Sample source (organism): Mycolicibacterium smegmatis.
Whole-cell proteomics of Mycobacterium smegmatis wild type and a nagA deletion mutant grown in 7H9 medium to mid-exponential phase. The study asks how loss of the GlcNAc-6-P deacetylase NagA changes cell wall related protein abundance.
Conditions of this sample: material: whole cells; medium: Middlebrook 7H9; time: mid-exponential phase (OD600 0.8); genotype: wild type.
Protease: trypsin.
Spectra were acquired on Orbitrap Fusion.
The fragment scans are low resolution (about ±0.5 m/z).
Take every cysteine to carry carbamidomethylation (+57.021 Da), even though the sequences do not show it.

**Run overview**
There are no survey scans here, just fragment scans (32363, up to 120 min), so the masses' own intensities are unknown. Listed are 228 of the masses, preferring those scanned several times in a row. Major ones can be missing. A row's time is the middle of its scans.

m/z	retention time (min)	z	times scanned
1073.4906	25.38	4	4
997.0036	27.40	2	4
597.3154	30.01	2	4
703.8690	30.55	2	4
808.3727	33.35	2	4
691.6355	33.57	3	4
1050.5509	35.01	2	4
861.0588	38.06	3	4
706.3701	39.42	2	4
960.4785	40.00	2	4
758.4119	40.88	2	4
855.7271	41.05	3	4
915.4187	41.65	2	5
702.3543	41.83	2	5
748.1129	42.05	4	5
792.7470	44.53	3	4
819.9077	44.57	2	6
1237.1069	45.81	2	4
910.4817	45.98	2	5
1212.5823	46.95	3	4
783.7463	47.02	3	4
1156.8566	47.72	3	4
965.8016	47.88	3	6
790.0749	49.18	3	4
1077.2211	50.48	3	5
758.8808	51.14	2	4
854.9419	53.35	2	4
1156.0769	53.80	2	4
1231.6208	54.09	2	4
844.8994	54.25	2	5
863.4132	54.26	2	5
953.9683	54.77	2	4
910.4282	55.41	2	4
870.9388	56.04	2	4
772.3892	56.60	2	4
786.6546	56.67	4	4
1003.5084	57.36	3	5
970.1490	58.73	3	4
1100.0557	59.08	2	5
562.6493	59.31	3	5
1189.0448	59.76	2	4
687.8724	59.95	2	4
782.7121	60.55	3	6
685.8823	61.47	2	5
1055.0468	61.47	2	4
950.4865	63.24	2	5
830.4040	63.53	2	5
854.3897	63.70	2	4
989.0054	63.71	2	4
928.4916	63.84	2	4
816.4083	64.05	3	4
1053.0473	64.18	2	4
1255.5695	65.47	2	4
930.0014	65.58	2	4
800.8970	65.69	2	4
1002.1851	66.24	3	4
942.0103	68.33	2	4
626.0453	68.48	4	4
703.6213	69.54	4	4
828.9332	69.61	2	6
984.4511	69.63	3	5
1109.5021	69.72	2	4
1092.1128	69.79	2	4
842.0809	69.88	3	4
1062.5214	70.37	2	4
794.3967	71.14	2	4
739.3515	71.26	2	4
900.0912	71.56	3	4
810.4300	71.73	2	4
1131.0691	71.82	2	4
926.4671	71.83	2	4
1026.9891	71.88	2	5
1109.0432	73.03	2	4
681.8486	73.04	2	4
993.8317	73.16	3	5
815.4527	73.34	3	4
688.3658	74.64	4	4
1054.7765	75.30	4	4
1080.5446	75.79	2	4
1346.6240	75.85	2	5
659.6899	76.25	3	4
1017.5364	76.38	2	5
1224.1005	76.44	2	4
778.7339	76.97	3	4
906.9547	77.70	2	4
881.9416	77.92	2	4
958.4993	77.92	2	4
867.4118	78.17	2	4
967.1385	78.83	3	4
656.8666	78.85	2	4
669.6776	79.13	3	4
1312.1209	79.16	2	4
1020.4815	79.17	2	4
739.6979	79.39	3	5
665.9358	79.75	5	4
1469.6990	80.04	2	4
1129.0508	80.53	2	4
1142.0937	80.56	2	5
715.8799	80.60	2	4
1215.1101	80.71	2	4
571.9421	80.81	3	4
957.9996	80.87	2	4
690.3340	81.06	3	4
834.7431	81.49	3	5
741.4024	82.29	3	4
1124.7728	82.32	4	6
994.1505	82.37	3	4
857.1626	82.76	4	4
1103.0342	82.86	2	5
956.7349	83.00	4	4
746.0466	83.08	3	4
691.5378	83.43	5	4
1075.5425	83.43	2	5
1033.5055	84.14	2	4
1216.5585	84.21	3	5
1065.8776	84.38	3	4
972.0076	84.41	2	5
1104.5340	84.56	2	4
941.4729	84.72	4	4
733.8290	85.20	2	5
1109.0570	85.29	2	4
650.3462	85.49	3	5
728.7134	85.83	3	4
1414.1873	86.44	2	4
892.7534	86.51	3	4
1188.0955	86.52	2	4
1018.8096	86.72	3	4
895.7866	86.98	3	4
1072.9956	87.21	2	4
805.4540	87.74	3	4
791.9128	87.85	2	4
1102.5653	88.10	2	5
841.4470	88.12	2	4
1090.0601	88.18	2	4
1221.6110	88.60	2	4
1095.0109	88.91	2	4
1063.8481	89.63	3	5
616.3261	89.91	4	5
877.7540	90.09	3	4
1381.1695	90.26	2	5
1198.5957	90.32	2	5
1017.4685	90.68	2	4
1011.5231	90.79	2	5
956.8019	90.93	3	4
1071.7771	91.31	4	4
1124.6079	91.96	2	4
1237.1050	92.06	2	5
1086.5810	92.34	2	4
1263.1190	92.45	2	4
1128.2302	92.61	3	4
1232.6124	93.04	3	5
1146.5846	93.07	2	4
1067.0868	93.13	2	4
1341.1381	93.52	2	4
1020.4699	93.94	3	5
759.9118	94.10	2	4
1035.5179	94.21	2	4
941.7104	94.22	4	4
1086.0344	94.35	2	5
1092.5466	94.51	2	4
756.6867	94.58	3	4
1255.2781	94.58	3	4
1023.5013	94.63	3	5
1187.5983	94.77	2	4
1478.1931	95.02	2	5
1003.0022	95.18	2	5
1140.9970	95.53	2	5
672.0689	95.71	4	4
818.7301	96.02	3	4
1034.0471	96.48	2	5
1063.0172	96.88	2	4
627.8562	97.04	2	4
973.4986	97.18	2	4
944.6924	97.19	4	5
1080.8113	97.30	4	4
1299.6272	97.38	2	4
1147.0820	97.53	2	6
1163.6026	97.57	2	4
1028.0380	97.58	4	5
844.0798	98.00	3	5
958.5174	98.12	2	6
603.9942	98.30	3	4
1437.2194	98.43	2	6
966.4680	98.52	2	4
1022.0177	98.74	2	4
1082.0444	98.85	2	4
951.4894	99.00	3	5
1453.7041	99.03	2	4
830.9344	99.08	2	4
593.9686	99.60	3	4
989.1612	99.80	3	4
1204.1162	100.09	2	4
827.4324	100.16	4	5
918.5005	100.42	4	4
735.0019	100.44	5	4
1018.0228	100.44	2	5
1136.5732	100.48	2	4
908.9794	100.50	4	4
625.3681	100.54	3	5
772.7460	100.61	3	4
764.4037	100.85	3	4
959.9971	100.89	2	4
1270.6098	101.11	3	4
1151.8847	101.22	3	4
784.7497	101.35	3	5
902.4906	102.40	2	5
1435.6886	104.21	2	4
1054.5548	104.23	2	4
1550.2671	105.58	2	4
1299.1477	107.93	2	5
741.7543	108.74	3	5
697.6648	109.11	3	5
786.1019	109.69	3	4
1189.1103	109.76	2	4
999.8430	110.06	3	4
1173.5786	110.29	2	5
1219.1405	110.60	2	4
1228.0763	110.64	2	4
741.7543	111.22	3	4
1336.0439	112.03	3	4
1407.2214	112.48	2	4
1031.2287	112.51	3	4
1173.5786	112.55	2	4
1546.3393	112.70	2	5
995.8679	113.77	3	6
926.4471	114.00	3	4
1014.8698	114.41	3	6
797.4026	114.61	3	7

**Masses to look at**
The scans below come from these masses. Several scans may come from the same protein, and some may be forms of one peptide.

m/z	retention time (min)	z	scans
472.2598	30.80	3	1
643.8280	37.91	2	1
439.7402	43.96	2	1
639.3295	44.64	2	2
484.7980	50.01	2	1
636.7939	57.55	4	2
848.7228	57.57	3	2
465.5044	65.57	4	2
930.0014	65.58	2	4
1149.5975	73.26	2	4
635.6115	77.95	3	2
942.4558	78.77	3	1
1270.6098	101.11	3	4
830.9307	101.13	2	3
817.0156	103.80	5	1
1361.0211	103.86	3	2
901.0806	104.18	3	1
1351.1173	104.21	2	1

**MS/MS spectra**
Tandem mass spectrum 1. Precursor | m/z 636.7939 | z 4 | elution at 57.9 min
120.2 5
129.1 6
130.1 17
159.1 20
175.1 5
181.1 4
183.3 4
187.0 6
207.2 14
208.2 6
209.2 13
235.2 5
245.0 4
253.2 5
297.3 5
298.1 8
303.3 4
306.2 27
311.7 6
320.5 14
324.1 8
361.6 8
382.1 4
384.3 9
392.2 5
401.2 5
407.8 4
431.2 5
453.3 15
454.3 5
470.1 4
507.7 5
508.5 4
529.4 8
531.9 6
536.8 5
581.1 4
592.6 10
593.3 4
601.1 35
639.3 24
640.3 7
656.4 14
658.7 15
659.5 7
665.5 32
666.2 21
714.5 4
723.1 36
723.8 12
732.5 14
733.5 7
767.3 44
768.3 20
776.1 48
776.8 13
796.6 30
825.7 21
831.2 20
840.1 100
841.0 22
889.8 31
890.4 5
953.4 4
Interpreted peaks: 303.3: y2 | 529.4: y4 | 407.8: y6++ | 601.1: y9++ | 665.5: y10++ | 723.1: y11++ | 840.1: y13++ | 889.8: y14++ | 209.2: b2 | 324.1: b3 | 453.3: b4 | 639.3: b5 | 320.5: b5++ | 767.3: b6 | 384.3: b6++ | 130.1: y1-NH3 | 656.4: y10-H2O++ | 831.2: y13-H2O++ | 306.2: b3-H2O | 181.1: a2 | 796.6: y12++ or y6-H2O | 120.2: F immonium | 159.1: W immonium | 454.3: b4 isotope | 768.3: b6 isotope
Candidate: AHDEWQVSFDEWAEREPERK
Match confidence: 0.99
Other contenders: none close
Protein: Transketolase (tkt, A0QWY0)

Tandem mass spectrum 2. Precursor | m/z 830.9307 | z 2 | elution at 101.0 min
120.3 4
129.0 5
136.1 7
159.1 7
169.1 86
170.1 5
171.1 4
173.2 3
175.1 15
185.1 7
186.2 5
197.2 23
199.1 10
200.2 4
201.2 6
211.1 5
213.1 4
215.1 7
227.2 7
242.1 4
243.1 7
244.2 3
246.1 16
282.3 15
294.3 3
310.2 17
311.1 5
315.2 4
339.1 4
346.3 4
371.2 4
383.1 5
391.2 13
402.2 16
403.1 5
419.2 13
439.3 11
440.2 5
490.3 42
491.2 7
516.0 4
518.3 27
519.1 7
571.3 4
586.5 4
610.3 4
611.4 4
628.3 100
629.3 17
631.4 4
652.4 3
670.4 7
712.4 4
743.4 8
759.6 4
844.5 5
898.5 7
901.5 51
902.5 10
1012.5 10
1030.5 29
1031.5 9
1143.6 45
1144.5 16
Interpreted peaks: 175.1: y1 | 246.1: y2 | 628.3: y6 | 844.5: y8 | 901.5: y9 | 1030.5: y10 | 1143.6: y11 | 670.4: y13++ | 419.2: b4 | 518.3: b5 | 631.4: b6 | 610.3: y6-H2O | 611.4: y6-NH3 | 1012.5: y10-H2O | 294.3: a3 | 391.2: a4 | 490.3: a5 | 402.2: y4 or b4-NH3 | 743.4: b7-NH3 or y7 | 519.1: b5 isotope | 629.3: y6 isotope | 902.5: y9 isotope | 1031.5: y10 isotope | 1144.5: y11 isotope
Candidate: [Gln->pyro-Glu]-QPIPVLEGTDPEGVAR
Match confidence: 0.99
Other contenders: none close
Protein: Transketolase (tkt, A0QWY0)

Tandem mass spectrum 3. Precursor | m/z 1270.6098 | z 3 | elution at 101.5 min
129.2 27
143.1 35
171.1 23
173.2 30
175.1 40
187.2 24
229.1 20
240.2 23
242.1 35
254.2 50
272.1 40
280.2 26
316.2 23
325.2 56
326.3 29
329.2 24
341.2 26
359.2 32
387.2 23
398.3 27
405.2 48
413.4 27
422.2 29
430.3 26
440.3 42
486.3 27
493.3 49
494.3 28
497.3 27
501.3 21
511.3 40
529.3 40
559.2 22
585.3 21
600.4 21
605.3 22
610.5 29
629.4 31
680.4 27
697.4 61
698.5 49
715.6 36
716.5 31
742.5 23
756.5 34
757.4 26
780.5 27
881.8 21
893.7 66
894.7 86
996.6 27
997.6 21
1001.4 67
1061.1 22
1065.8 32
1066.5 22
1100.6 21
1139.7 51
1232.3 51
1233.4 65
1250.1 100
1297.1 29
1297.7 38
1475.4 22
Interpreted peaks: 175.1: y1 | 697.4: y7 | 996.6: y10 | 780.5: y14++ | 893.7: y16++ | 1001.4: y18++ | 1065.8: y19++ | 1232.3: y21++ | 1297.1: y22++ | 171.1: b2 | 272.1: b3 | 430.3: b5 | 529.3: b6 | 229.1: y2-NH3 | 316.2: y3-NH3 | 486.3: y5-NH3 | 680.4: y7-NH3 | 254.2: b3-H2O | 325.2: b4-H2O | 511.3: b6-H2O | 143.1: a2 | 600.4: y6 or a7 | 997.6: y10 isotope
Candidate: GITASVVSM[Oxidation]PCVEWFESQPEEYRDSVLPPAVSAR
Match confidence: 0.90
Other contenders: none close
Protein: Transketolase (tkt, A0QWY0)

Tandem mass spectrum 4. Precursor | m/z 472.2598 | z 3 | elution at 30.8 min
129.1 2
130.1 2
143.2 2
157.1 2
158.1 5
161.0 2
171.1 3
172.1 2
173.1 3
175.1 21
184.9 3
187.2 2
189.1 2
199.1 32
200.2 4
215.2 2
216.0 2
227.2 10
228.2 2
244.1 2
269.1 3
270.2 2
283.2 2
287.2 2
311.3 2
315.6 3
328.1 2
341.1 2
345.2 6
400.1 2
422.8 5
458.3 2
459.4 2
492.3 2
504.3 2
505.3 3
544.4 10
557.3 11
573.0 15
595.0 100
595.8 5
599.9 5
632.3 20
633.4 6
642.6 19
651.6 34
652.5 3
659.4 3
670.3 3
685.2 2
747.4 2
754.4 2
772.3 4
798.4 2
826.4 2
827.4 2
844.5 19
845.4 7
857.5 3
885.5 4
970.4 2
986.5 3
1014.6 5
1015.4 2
Interpreted peaks: 175.1: y1 | 632.3: y6 | 844.5: y8 | 422.8: y8++ | 544.4: y10++ | 595.0: y11++ | 651.6: y12++ | 227.2: b2 | 157.1: y1-H2O | 158.1: y1-NH3 | 287.2: y2-NH3 | 557.3: y5-H2O | 826.4: y8-H2O | 642.6: y12-H2O++ | 199.1: a2 | 633.4: y6 isotope | 845.4: y8 isotope
Candidate: LLTSRPDGASLER
Match confidence: 0.99
Other contenders: none close
Protein: Mosc domain protein (MSMEG_0146, A0QNS4)

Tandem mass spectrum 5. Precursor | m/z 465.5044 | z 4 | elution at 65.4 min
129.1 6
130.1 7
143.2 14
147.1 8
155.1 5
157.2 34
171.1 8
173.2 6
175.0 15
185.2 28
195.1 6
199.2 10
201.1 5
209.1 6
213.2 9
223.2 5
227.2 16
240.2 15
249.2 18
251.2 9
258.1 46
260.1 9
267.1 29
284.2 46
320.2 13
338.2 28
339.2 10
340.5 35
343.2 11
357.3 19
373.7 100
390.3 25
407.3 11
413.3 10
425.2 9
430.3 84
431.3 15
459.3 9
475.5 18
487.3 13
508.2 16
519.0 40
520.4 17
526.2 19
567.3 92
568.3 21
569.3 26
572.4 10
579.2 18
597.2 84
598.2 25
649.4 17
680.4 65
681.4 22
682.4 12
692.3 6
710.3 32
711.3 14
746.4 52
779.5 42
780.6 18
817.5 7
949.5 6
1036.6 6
Interpreted peaks: 175.0: y1 | 430.3: y4 | 567.3: y5 | 284.2: y5++ | 680.4: y6 | 779.5: y7 | 390.3: y7++ | 475.5: y9++ | 1036.6: y10 | 519.0: y10++ | 267.1: b2 | 338.2: b3 | 526.2: b5 | 597.2: b6 | 710.3: b7 | 157.2: y1-H2O | 258.1: y2-H2O | 413.3: y4-NH3 | 249.2: b2-H2O | 320.2: b3-H2O | 579.2: b6-H2O | 692.3: b7-H2O | 569.3: a6 | 508.2: b5-H2O or y15+++ | 431.3: y4 isotope | 568.3: y5 isotope | 598.2: b6 isotope | 681.4: y6 isotope | 711.3: b7 isotope | 780.6: y7 isotope
Candidate: EHAMGAILSGIVLHGPTR
Match confidence: 0.99
Other contenders: none close
Protein: Transketolase (tkt, A0QWY0)

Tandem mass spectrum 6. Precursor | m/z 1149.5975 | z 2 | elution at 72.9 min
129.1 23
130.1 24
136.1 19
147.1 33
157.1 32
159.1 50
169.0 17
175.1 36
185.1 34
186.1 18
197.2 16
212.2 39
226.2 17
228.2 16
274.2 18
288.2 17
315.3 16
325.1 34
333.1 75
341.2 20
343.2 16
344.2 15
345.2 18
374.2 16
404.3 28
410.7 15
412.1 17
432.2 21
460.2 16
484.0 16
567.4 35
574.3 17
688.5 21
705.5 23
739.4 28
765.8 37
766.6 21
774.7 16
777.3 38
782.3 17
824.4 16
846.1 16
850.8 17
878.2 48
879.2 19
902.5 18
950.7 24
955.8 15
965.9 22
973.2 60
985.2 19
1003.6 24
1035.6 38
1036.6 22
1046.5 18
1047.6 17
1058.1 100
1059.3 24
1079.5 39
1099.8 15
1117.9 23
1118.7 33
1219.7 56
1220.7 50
Interpreted peaks: 147.1: y1 | 333.1: y2 | 404.3: y3 | 567.4: y4 | 739.4: y6 | 1079.5: y9 | 185.1: b2 | 950.7: b9 | 1219.7: b12 | 129.1: y1-H2O | 130.1: y1-NH3 | 157.1: a2 | 136.1: Y immonium | 159.1: W immonium | 1220.7: b12 isotope
Candidate: AIPNLSVVRPGDPNETAYAWK
Match confidence: 0.90
Other contenders: none close
Protein: Transketolase (tkt, A0QWY0)

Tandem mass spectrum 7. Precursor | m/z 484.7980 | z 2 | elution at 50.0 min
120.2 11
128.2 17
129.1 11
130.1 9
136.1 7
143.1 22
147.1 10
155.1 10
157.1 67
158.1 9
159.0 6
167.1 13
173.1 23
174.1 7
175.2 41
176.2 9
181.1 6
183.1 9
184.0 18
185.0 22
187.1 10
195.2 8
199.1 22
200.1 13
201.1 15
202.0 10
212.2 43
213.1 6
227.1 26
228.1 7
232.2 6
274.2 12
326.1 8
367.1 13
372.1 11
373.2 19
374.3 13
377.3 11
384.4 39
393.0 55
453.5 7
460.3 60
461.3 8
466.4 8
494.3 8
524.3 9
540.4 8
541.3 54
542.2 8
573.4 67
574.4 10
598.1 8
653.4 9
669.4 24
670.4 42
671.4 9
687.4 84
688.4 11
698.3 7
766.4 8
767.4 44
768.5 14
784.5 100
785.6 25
Interpreted peaks: 175.2: y1 | 274.2: y2 | 373.2: y3 | 460.3: y4 | 573.4: y5 | 687.4: y6 | 784.5: y7 | 393.0: y7++ | 185.0: b2 | 669.4: y6-H2O | 167.1: b2-H2O | 157.1: a2 | 461.3: y4 isotope | 574.4: y5 isotope | 688.4: y6 isotope | 785.6: y7 isotope
Candidate: AIPNLSVVR
Match confidence: 0.99
Other contenders: none close
Protein: Transketolase (tkt, A0QWY0)

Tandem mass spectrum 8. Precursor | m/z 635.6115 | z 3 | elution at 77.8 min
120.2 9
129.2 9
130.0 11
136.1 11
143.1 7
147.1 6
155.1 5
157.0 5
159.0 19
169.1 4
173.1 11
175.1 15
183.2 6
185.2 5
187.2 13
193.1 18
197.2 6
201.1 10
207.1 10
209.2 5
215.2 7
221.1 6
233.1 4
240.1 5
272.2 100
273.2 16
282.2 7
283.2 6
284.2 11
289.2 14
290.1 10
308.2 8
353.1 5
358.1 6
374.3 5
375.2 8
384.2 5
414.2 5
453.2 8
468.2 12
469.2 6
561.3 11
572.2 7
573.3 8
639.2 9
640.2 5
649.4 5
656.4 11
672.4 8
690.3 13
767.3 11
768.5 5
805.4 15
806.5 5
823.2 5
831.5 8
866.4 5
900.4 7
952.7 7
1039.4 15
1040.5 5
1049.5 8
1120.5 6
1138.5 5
Relative to scan 1, the neutral mass is about 639.33 Da lighter. Shared peaks include scan 1's b2, b4, b5, b6 and b6++.
Interpreted peaks: 175.1: y1 | 375.2: y3 | 561.3: y4 | 690.3: y5 | 805.4: y6 | 1039.4: y8 | 1138.5: y9 | 209.2: b2 | 453.2: b4 | 639.2: b5 | 767.3: b6 | 384.2: b6++ | 866.4: b7 | 157.0: y1-H2O | 358.1: y3-NH3 | 1120.5: y9-H2O | 159.0: W immonium | 806.5: y6 isotope | 1040.5: y8 isotope
Candidate: AHDEWQVSFDEWAER
Match confidence: 0.99
Other contenders: none close
Protein: Transketolase (tkt, A0QWY0)

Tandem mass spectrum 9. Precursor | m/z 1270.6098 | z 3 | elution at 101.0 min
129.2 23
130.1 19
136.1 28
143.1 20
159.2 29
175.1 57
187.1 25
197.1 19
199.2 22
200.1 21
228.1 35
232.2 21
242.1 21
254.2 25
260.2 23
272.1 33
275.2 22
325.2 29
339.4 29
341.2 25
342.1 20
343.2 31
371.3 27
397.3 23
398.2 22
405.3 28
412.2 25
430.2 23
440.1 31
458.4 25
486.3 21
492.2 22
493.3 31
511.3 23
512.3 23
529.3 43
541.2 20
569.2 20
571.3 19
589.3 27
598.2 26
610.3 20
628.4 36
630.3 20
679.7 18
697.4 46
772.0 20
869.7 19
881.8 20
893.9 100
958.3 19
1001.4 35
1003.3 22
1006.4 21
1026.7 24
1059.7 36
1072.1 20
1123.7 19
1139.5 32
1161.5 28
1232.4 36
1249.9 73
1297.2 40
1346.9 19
Same precursor as scan 3. Shared peaks include scan 3's b3, b5, b6, y1, y7, y16++, y18++ and y21++.
Interpreted peaks: 175.1: y1 | 697.4: y7 | 893.9: y16++ | 1001.4: y18++ | 1139.5: y20++ | 1232.4: y21++ | 272.1: b3 | 343.2: b4 | 430.2: b5 | 529.3: b6 | 628.4: b7 | 228.1: y2-H2O | 486.3: y5-NH3 | 254.2: b3-H2O | 325.2: b4-H2O | 412.2: b5-H2O | 511.3: b6-H2O | 610.3: b7-H2O | 143.1: a2 | 136.1: Y immonium | 159.2: W immonium
Candidate: GITASVVSM[Oxidation]PCVEWFESQPEEYRDSVLPPAVSAR
Match confidence: 0.90
Other contenders: none close
Protein: Transketolase (tkt, A0QWY0)

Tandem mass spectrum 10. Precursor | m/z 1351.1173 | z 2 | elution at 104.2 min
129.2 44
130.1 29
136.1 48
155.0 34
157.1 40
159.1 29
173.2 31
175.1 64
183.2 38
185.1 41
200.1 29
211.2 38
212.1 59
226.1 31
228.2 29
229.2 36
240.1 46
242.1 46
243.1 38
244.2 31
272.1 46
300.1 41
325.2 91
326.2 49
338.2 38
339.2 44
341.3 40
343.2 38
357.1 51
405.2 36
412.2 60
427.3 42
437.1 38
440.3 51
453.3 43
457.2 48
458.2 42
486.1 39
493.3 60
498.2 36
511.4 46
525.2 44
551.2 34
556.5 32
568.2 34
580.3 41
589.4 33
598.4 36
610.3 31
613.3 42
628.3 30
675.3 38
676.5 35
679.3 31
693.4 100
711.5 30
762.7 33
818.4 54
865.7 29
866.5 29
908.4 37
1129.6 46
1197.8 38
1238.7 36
Relative to scan 9, this peptide measures about 1108.59 Da lighter. The peaks in common include that scan's b3, b4, b7 and y1.
Interpreted peaks: 175.1: y1 | 338.2: y2 | 693.4: y5 | 908.4: y7 | 272.1: b3 | 343.2: b4 | 628.3: b7 | 157.1: y1-H2O | 325.2: b4-H2O | 412.2: b5-H2O | 610.3: b7-H2O | 136.1: Y immonium | 159.1: W immonium
Candidate: GITASVVSMPCVEWFESQPEEYR
Match confidence: 0.90
Other contenders: none close
Protein: Transketolase (tkt, A0QWY0)

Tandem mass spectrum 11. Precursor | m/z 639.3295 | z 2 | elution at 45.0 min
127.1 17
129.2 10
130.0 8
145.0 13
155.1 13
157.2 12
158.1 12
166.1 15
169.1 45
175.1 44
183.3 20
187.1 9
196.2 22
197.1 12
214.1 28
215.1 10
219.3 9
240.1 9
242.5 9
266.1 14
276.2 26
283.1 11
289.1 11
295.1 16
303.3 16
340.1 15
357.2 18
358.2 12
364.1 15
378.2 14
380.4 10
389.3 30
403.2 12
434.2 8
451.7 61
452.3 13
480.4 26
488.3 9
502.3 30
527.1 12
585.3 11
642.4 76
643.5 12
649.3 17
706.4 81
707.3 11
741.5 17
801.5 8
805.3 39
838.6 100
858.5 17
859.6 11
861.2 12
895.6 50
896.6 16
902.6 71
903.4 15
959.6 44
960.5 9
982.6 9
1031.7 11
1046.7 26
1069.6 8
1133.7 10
Interpreted peaks: 175.1: y1 | 276.2: y2 | 389.3: y3 | 502.3: y4 | 649.3: y5 | 706.4: y6 | 805.3: y7 | 902.6: y8 | 451.7: y8++ | 959.6: y9 | 480.4: y9++ | 1046.7: y10 | 1133.7: y11 | 145.0: b2 | 157.2: y1-H2O | 158.1: y1-NH3 | 127.1: b2-H2O | 214.1: b3-H2O | 707.3: y6 isotope | 903.4: y8 isotope | 960.5: y9 isotope
Candidate: GSSSGPVGM[Oxidation]ILTR
Match confidence: 0.99
Other contenders: none close
Protein: Transketolase (tkt, A0QWY0)

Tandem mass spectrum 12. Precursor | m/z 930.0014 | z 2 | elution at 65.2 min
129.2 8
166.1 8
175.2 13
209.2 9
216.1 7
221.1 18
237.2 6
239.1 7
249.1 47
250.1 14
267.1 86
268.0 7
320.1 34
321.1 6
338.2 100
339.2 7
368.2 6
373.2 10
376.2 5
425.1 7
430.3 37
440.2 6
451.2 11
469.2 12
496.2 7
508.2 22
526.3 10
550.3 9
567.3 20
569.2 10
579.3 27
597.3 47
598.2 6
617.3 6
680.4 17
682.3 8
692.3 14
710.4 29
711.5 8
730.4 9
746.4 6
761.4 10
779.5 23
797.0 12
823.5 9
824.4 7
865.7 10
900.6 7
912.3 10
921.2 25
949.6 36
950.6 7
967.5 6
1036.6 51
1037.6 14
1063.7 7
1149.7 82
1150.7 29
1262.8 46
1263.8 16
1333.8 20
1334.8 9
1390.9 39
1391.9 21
The same neutral mass as scan 5, in a different charge state and at about the same time. Shared peaks include that scan's b6, b7, y1, y4, y5, y6, y7 and y10.
Interpreted peaks: 175.2: y1 | 373.2: y3 | 430.3: y4 | 567.3: y5 | 680.4: y6 | 779.5: y7 | 949.6: y9 | 1036.6: y10 | 1149.7: y11 | 1262.8: y12 | 1333.8: y13 | 1390.9: y14 | 797.0: y16++ | 865.7: y17++ | 267.1: b2 | 338.2: b3 | 469.2: b4 | 526.3: b5 | 597.3: b6 | 710.4: b7 | 823.5: b8 | 967.5: b10 | 550.3: y5-NH3 | 249.1: b2-H2O | 320.1: b3-H2O | 451.2: b4-H2O | 508.2: b5-H2O | 579.3: b6-H2O | 692.3: b7-H2O | 1063.7: b11-NH3 | 239.1: a2 | 569.2: a6 | 682.3: a7 | 921.2: prec-H2O++ | 598.2: b6 isotope | 711.5: b7 isotope | 950.6: y9 isotope | 1037.6: y10 isotope | 1150.7: y11 isotope | 1263.8: y12 isotope | 1334.8: y13 isotope | 1391.9: y14 isotope
Candidate: EHAMGAILSGIVLHGPTR
Match confidence: 0.99
Other contenders: none close
Protein: Transketolase (tkt, A0QWY0)

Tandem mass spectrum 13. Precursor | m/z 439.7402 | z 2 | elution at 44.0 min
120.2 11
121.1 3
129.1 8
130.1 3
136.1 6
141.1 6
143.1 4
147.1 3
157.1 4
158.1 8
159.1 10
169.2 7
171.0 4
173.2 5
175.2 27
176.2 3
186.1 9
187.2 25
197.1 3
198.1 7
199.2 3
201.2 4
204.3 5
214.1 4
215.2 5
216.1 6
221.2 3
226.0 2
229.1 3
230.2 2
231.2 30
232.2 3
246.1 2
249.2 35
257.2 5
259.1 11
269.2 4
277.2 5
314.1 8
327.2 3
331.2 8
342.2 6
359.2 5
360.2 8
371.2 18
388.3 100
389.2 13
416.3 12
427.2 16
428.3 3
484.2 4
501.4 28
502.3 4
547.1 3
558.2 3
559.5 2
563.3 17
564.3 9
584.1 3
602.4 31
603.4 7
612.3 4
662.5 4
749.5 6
Interpreted peaks: 175.2: y1 | 331.2: y3 | 388.3: y4 | 501.4: y5 | 602.4: y6 | 749.5: y7 | 277.2: b2 | 158.1: y1-NH3 | 257.2: y2-NH3 | 371.2: y4-NH3 | 259.1: b2-H2O | 360.2: b3-H2O | 249.2: a2 | 120.2: F immonium | 389.2: y4 isotope | 502.3: y5 isotope | 603.4: y6 isotope
Candidate: EFTIGGVR
Match confidence: 0.99
Other contenders: none close
Protein: Mosc domain protein (MSMEG_0146, A0QNS4)

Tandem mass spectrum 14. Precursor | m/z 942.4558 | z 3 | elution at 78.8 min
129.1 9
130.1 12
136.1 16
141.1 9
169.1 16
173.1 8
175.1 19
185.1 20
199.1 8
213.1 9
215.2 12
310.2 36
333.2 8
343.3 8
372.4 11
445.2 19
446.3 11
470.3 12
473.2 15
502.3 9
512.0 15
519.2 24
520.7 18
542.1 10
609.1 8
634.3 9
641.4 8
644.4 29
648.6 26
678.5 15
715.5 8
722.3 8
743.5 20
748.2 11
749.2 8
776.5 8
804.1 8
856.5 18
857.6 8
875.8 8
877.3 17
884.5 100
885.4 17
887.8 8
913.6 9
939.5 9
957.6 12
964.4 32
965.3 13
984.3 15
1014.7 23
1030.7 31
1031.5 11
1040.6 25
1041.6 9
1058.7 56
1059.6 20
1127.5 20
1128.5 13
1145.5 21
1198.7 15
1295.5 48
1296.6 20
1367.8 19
Interpreted peaks: 175.1: y1 | 333.2: y3 | 519.2: y4 | 634.3: y5 | 748.2: y6 | 877.3: y7 | 964.4: y8 | 1127.5: y9 | 1198.7: y10 | 1295.5: y11 | 648.6: y11++ | 884.5: y15++ | 644.4: b5 | 743.5: b6 | 372.4: b6++ | 856.5: b7 | 957.6: b8 | 1058.7: b9 | 1367.8: b12 | 502.3: y4-NH3 | 1040.6: b9-H2O | 1030.7: b18-H2O++ or a9 | 136.1: Y immonium | 857.6: b7 isotope | 965.3: y8 isotope | 1059.6: b9 isotope | 1128.5: y9 isotope | 1296.6: y11 isotope
Candidate: YRPNIVITTPPDYPAYSENDWTGR
Match confidence: 0.99
Other contenders: none close
Protein: Mosc domain protein (MSMEG_0146, A0QNS4)

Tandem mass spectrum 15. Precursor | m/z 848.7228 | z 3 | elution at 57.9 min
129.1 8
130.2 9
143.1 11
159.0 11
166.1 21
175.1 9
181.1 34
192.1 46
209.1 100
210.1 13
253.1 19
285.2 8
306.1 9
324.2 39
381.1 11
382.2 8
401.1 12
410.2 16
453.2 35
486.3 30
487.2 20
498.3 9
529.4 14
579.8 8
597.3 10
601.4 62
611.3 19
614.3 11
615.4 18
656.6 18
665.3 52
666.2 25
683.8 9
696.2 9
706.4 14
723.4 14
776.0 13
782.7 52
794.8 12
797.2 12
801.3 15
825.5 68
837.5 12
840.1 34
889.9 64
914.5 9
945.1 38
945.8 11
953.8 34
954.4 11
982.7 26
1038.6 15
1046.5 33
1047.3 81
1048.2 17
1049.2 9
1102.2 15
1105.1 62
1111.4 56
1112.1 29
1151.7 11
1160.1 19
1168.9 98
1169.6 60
Same neutral mass as scan 1, in a different charge state and at about the same time. The peaks in common include scan 1's b2, b3, b4, y4, y10++ and y13++.
Interpreted peaks: 529.4: y4 | 665.3: y10++ | 840.1: y13++ | 953.8: y15++ | 1046.5: y16++ | 1111.4: y17++ | 1168.9: y18++ | 209.1: b2 | 324.2: b3 | 453.2: b4 | 801.3: b13++ | 129.1: y1-H2O | 130.2: y1-NH3 | 285.2: y2-H2O | 656.6: y10-H2O++ | 1102.2: y17-H2O++ | 306.1: b3-H2O | 181.1: a2 | 159.0: W immonium
Candidate: AHDEWQVSFDEWAEREPERK
Match confidence: 0.90
Other contenders: none close
Protein: Transketolase (tkt, A0QWY0)

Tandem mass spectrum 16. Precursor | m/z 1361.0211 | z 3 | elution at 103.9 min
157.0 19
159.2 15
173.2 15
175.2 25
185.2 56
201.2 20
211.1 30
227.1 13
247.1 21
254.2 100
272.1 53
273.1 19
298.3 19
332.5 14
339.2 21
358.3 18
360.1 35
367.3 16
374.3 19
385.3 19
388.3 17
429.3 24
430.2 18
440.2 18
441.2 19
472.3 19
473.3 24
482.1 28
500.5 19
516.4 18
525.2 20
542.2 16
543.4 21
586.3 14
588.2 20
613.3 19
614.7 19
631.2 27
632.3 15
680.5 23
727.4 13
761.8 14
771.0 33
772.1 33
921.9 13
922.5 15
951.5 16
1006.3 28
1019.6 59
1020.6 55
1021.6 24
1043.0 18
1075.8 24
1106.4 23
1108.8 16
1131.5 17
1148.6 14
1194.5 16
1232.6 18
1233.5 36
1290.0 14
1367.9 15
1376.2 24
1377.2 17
Interpreted peaks: 175.2: y1 | 543.4: y5 | 680.5: y6 | 922.5: y8 | 1019.6: y9 | 1006.3: y19++ | 1106.4: y21++ | 185.2: b2 | 272.1: b3 | 385.3: b4 | 516.4: b5 | 1232.6: b11 | 254.2: b3-H2O | 367.3: b4-H2O | 613.3: b6-H2O | 159.2: W immonium
Candidate: LASLMDIDPIYVWTHDSIGLGEDGPTHQPIEHLAALR
Match confidence: 0.90
Other contenders: none close
Protein: Transketolase (tkt, A0QWY0)

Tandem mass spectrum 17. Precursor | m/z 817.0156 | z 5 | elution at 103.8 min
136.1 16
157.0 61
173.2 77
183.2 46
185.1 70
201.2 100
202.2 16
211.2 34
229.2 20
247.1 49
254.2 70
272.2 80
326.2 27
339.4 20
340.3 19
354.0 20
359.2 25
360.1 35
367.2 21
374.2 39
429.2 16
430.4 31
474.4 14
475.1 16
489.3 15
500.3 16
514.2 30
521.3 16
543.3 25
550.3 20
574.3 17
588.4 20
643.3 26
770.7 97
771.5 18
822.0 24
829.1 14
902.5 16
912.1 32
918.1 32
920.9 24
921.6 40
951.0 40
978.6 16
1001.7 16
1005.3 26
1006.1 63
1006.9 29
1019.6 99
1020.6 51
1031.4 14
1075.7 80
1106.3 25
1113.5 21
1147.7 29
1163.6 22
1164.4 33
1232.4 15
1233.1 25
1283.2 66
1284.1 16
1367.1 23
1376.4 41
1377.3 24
The same neutral mass as scan 16, at another charge and at about the same time. The peaks in common include scan 16's b2, b3, y5, y9, y19++ and y21++.
Interpreted peaks: 359.2: y3 | 430.4: y4 | 543.3: y5 | 1019.6: y9 | 1147.7: y10 | 574.3: y10++ | 770.7: y14++ | 920.9: y17++ | 1006.1: y19++ | 1106.3: y21++ | 1163.6: y22++ | 822.0: y23+++ | 1113.5: y30+++ | 1233.1: y33+++ | 185.1: b2 | 272.2: b3 | 1001.7: y9-H2O | 254.2: b3-H2O | 367.2: b4-H2O | 157.0: a2 or y1-H2O | 1232.4: y23++ or b11 | 136.1: Y immonium | 1020.6: y9 isotope
Candidate: LASLMDIDPIYVWTHDSIGLGEDGPTHQPIEHLAALR
Match confidence: 0.99
Other contenders: none close
Protein: Transketolase (tkt, A0QWY0)

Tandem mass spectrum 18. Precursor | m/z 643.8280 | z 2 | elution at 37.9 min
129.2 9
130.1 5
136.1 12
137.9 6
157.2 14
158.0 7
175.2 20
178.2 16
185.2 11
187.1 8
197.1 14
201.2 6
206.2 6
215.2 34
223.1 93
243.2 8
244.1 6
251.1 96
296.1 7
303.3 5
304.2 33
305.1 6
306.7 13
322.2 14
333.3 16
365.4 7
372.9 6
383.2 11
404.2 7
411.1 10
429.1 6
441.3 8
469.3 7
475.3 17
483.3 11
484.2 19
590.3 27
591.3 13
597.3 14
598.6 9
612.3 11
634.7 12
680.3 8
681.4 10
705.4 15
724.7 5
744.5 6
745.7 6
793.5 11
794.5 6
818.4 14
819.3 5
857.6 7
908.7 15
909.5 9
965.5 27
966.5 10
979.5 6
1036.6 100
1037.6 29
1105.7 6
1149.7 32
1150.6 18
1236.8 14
Interpreted peaks: 175.2: y1 | 333.3: y3 | 590.3: y5 | 705.4: y6 | 818.4: y7 | 965.5: y8 | 483.3: y8++ | 1036.6: y9 | 1149.7: y10 | 251.1: b2 | 322.2: b3 | 469.3: b4 | 157.2: y1-H2O | 215.2: y2-NH3 | 304.2: b3-H2O | 223.1: a2 | 441.3: a4 | 634.7: prec-H2O++ | 591.3: y5 isotope | 819.3: y7 isotope | 966.5: y8 isotope | 1150.6: y10 isotope
Candidate: HLAFIDQETGR
Match confidence: 0.99
Other contenders: none close
Protein: Mosc domain protein (MSMEG_0146, A0QNS4)

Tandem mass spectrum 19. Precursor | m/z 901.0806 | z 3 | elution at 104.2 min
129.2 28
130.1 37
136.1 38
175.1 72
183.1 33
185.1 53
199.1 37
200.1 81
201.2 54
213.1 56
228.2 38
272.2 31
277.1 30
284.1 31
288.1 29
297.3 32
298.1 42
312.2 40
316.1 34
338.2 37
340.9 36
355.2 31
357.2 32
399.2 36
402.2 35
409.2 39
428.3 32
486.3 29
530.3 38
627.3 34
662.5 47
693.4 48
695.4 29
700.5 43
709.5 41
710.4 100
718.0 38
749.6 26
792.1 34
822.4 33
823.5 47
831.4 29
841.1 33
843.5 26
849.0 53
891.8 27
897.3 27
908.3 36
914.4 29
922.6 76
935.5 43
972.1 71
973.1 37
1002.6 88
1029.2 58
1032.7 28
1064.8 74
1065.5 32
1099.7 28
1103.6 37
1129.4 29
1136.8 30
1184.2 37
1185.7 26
Same neutral mass as scan 10, at another charge and at about the same time. Shared peaks include that scan's b3, y1, y2, y5 and y7.
Interpreted peaks: 175.1: y1 | 338.2: y2 | 693.4: y5 | 908.3: y7 | 1136.8: y18++ | 272.2: b3 | 1103.6: b11 | 897.3: b16++ | 136.1: Y immonium
Candidate: GITASVVSMPCVEWFESQPEEYR
Match confidence: 0.90
Other contenders: none close
Protein: Transketolase (tkt, A0QWY0)

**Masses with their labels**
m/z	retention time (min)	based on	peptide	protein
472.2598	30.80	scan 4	LLTSRPDGASLER	Mosc domain protein (A0QNS4)
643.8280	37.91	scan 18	HLAFIDQETGR	Mosc domain protein (A0QNS4)
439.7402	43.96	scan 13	EFTIGGVR	Mosc domain protein (A0QNS4)
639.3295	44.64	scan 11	GSSSGPVGM[Oxidation]ILTR	tkt
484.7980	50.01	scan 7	AIPNLSVVR	tkt
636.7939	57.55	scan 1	AHDEWQVSFDEWAEREPERK	tkt
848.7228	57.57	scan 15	AHDEWQVSFDEWAEREPERK	tkt
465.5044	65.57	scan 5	EHAMGAILSGIVLHGPTR	tkt
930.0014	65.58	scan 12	EHAMGAILSGIVLHGPTR	tkt
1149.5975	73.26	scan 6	AIPNLSVVRPGDPNETAYAWK	tkt
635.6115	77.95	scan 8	AHDEWQVSFDEWAER	tkt
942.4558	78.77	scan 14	YRPNIVITTPPDYPAYSENDWTGR	Mosc domain protein (A0QNS4)
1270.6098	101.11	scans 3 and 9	GITASVVSM[Oxidation]PCVEWFESQPEEYRDSVLPPAVSAR	tkt
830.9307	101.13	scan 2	[Gln->pyro-Glu]-QPIPVLEGTDPEGVAR	tkt
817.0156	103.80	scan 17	LASLMDIDPIYVWTHDSIGLGEDGPTHQPIEHLAALR	tkt
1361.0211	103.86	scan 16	LASLMDIDPIYVWTHDSIGLGEDGPTHQPIEHLAALR	tkt
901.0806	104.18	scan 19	GITASVVSMPCVEWFESQPEEYR	tkt
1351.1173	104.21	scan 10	GITASVVSMPCVEWFESQPEEYR	tkt

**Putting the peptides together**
- Scans 1, 2, 3, 5, 6, 7, 8, 9, 10, 11, 12, 15, 16, 17 and 19: 10 peptides of Transketolase (tkt, A0QWY0). These scans cover residues 327-346, 441-458, 477-534, 540-568 and 606-639 of its 696 residues.
- Scans 4, 13, 14 and 18: 4 peptides of Mosc domain protein (MSMEG_0146, A0QNS4). These scans cover residues 39-49, 106-118 and 173-204 of its 272 residues.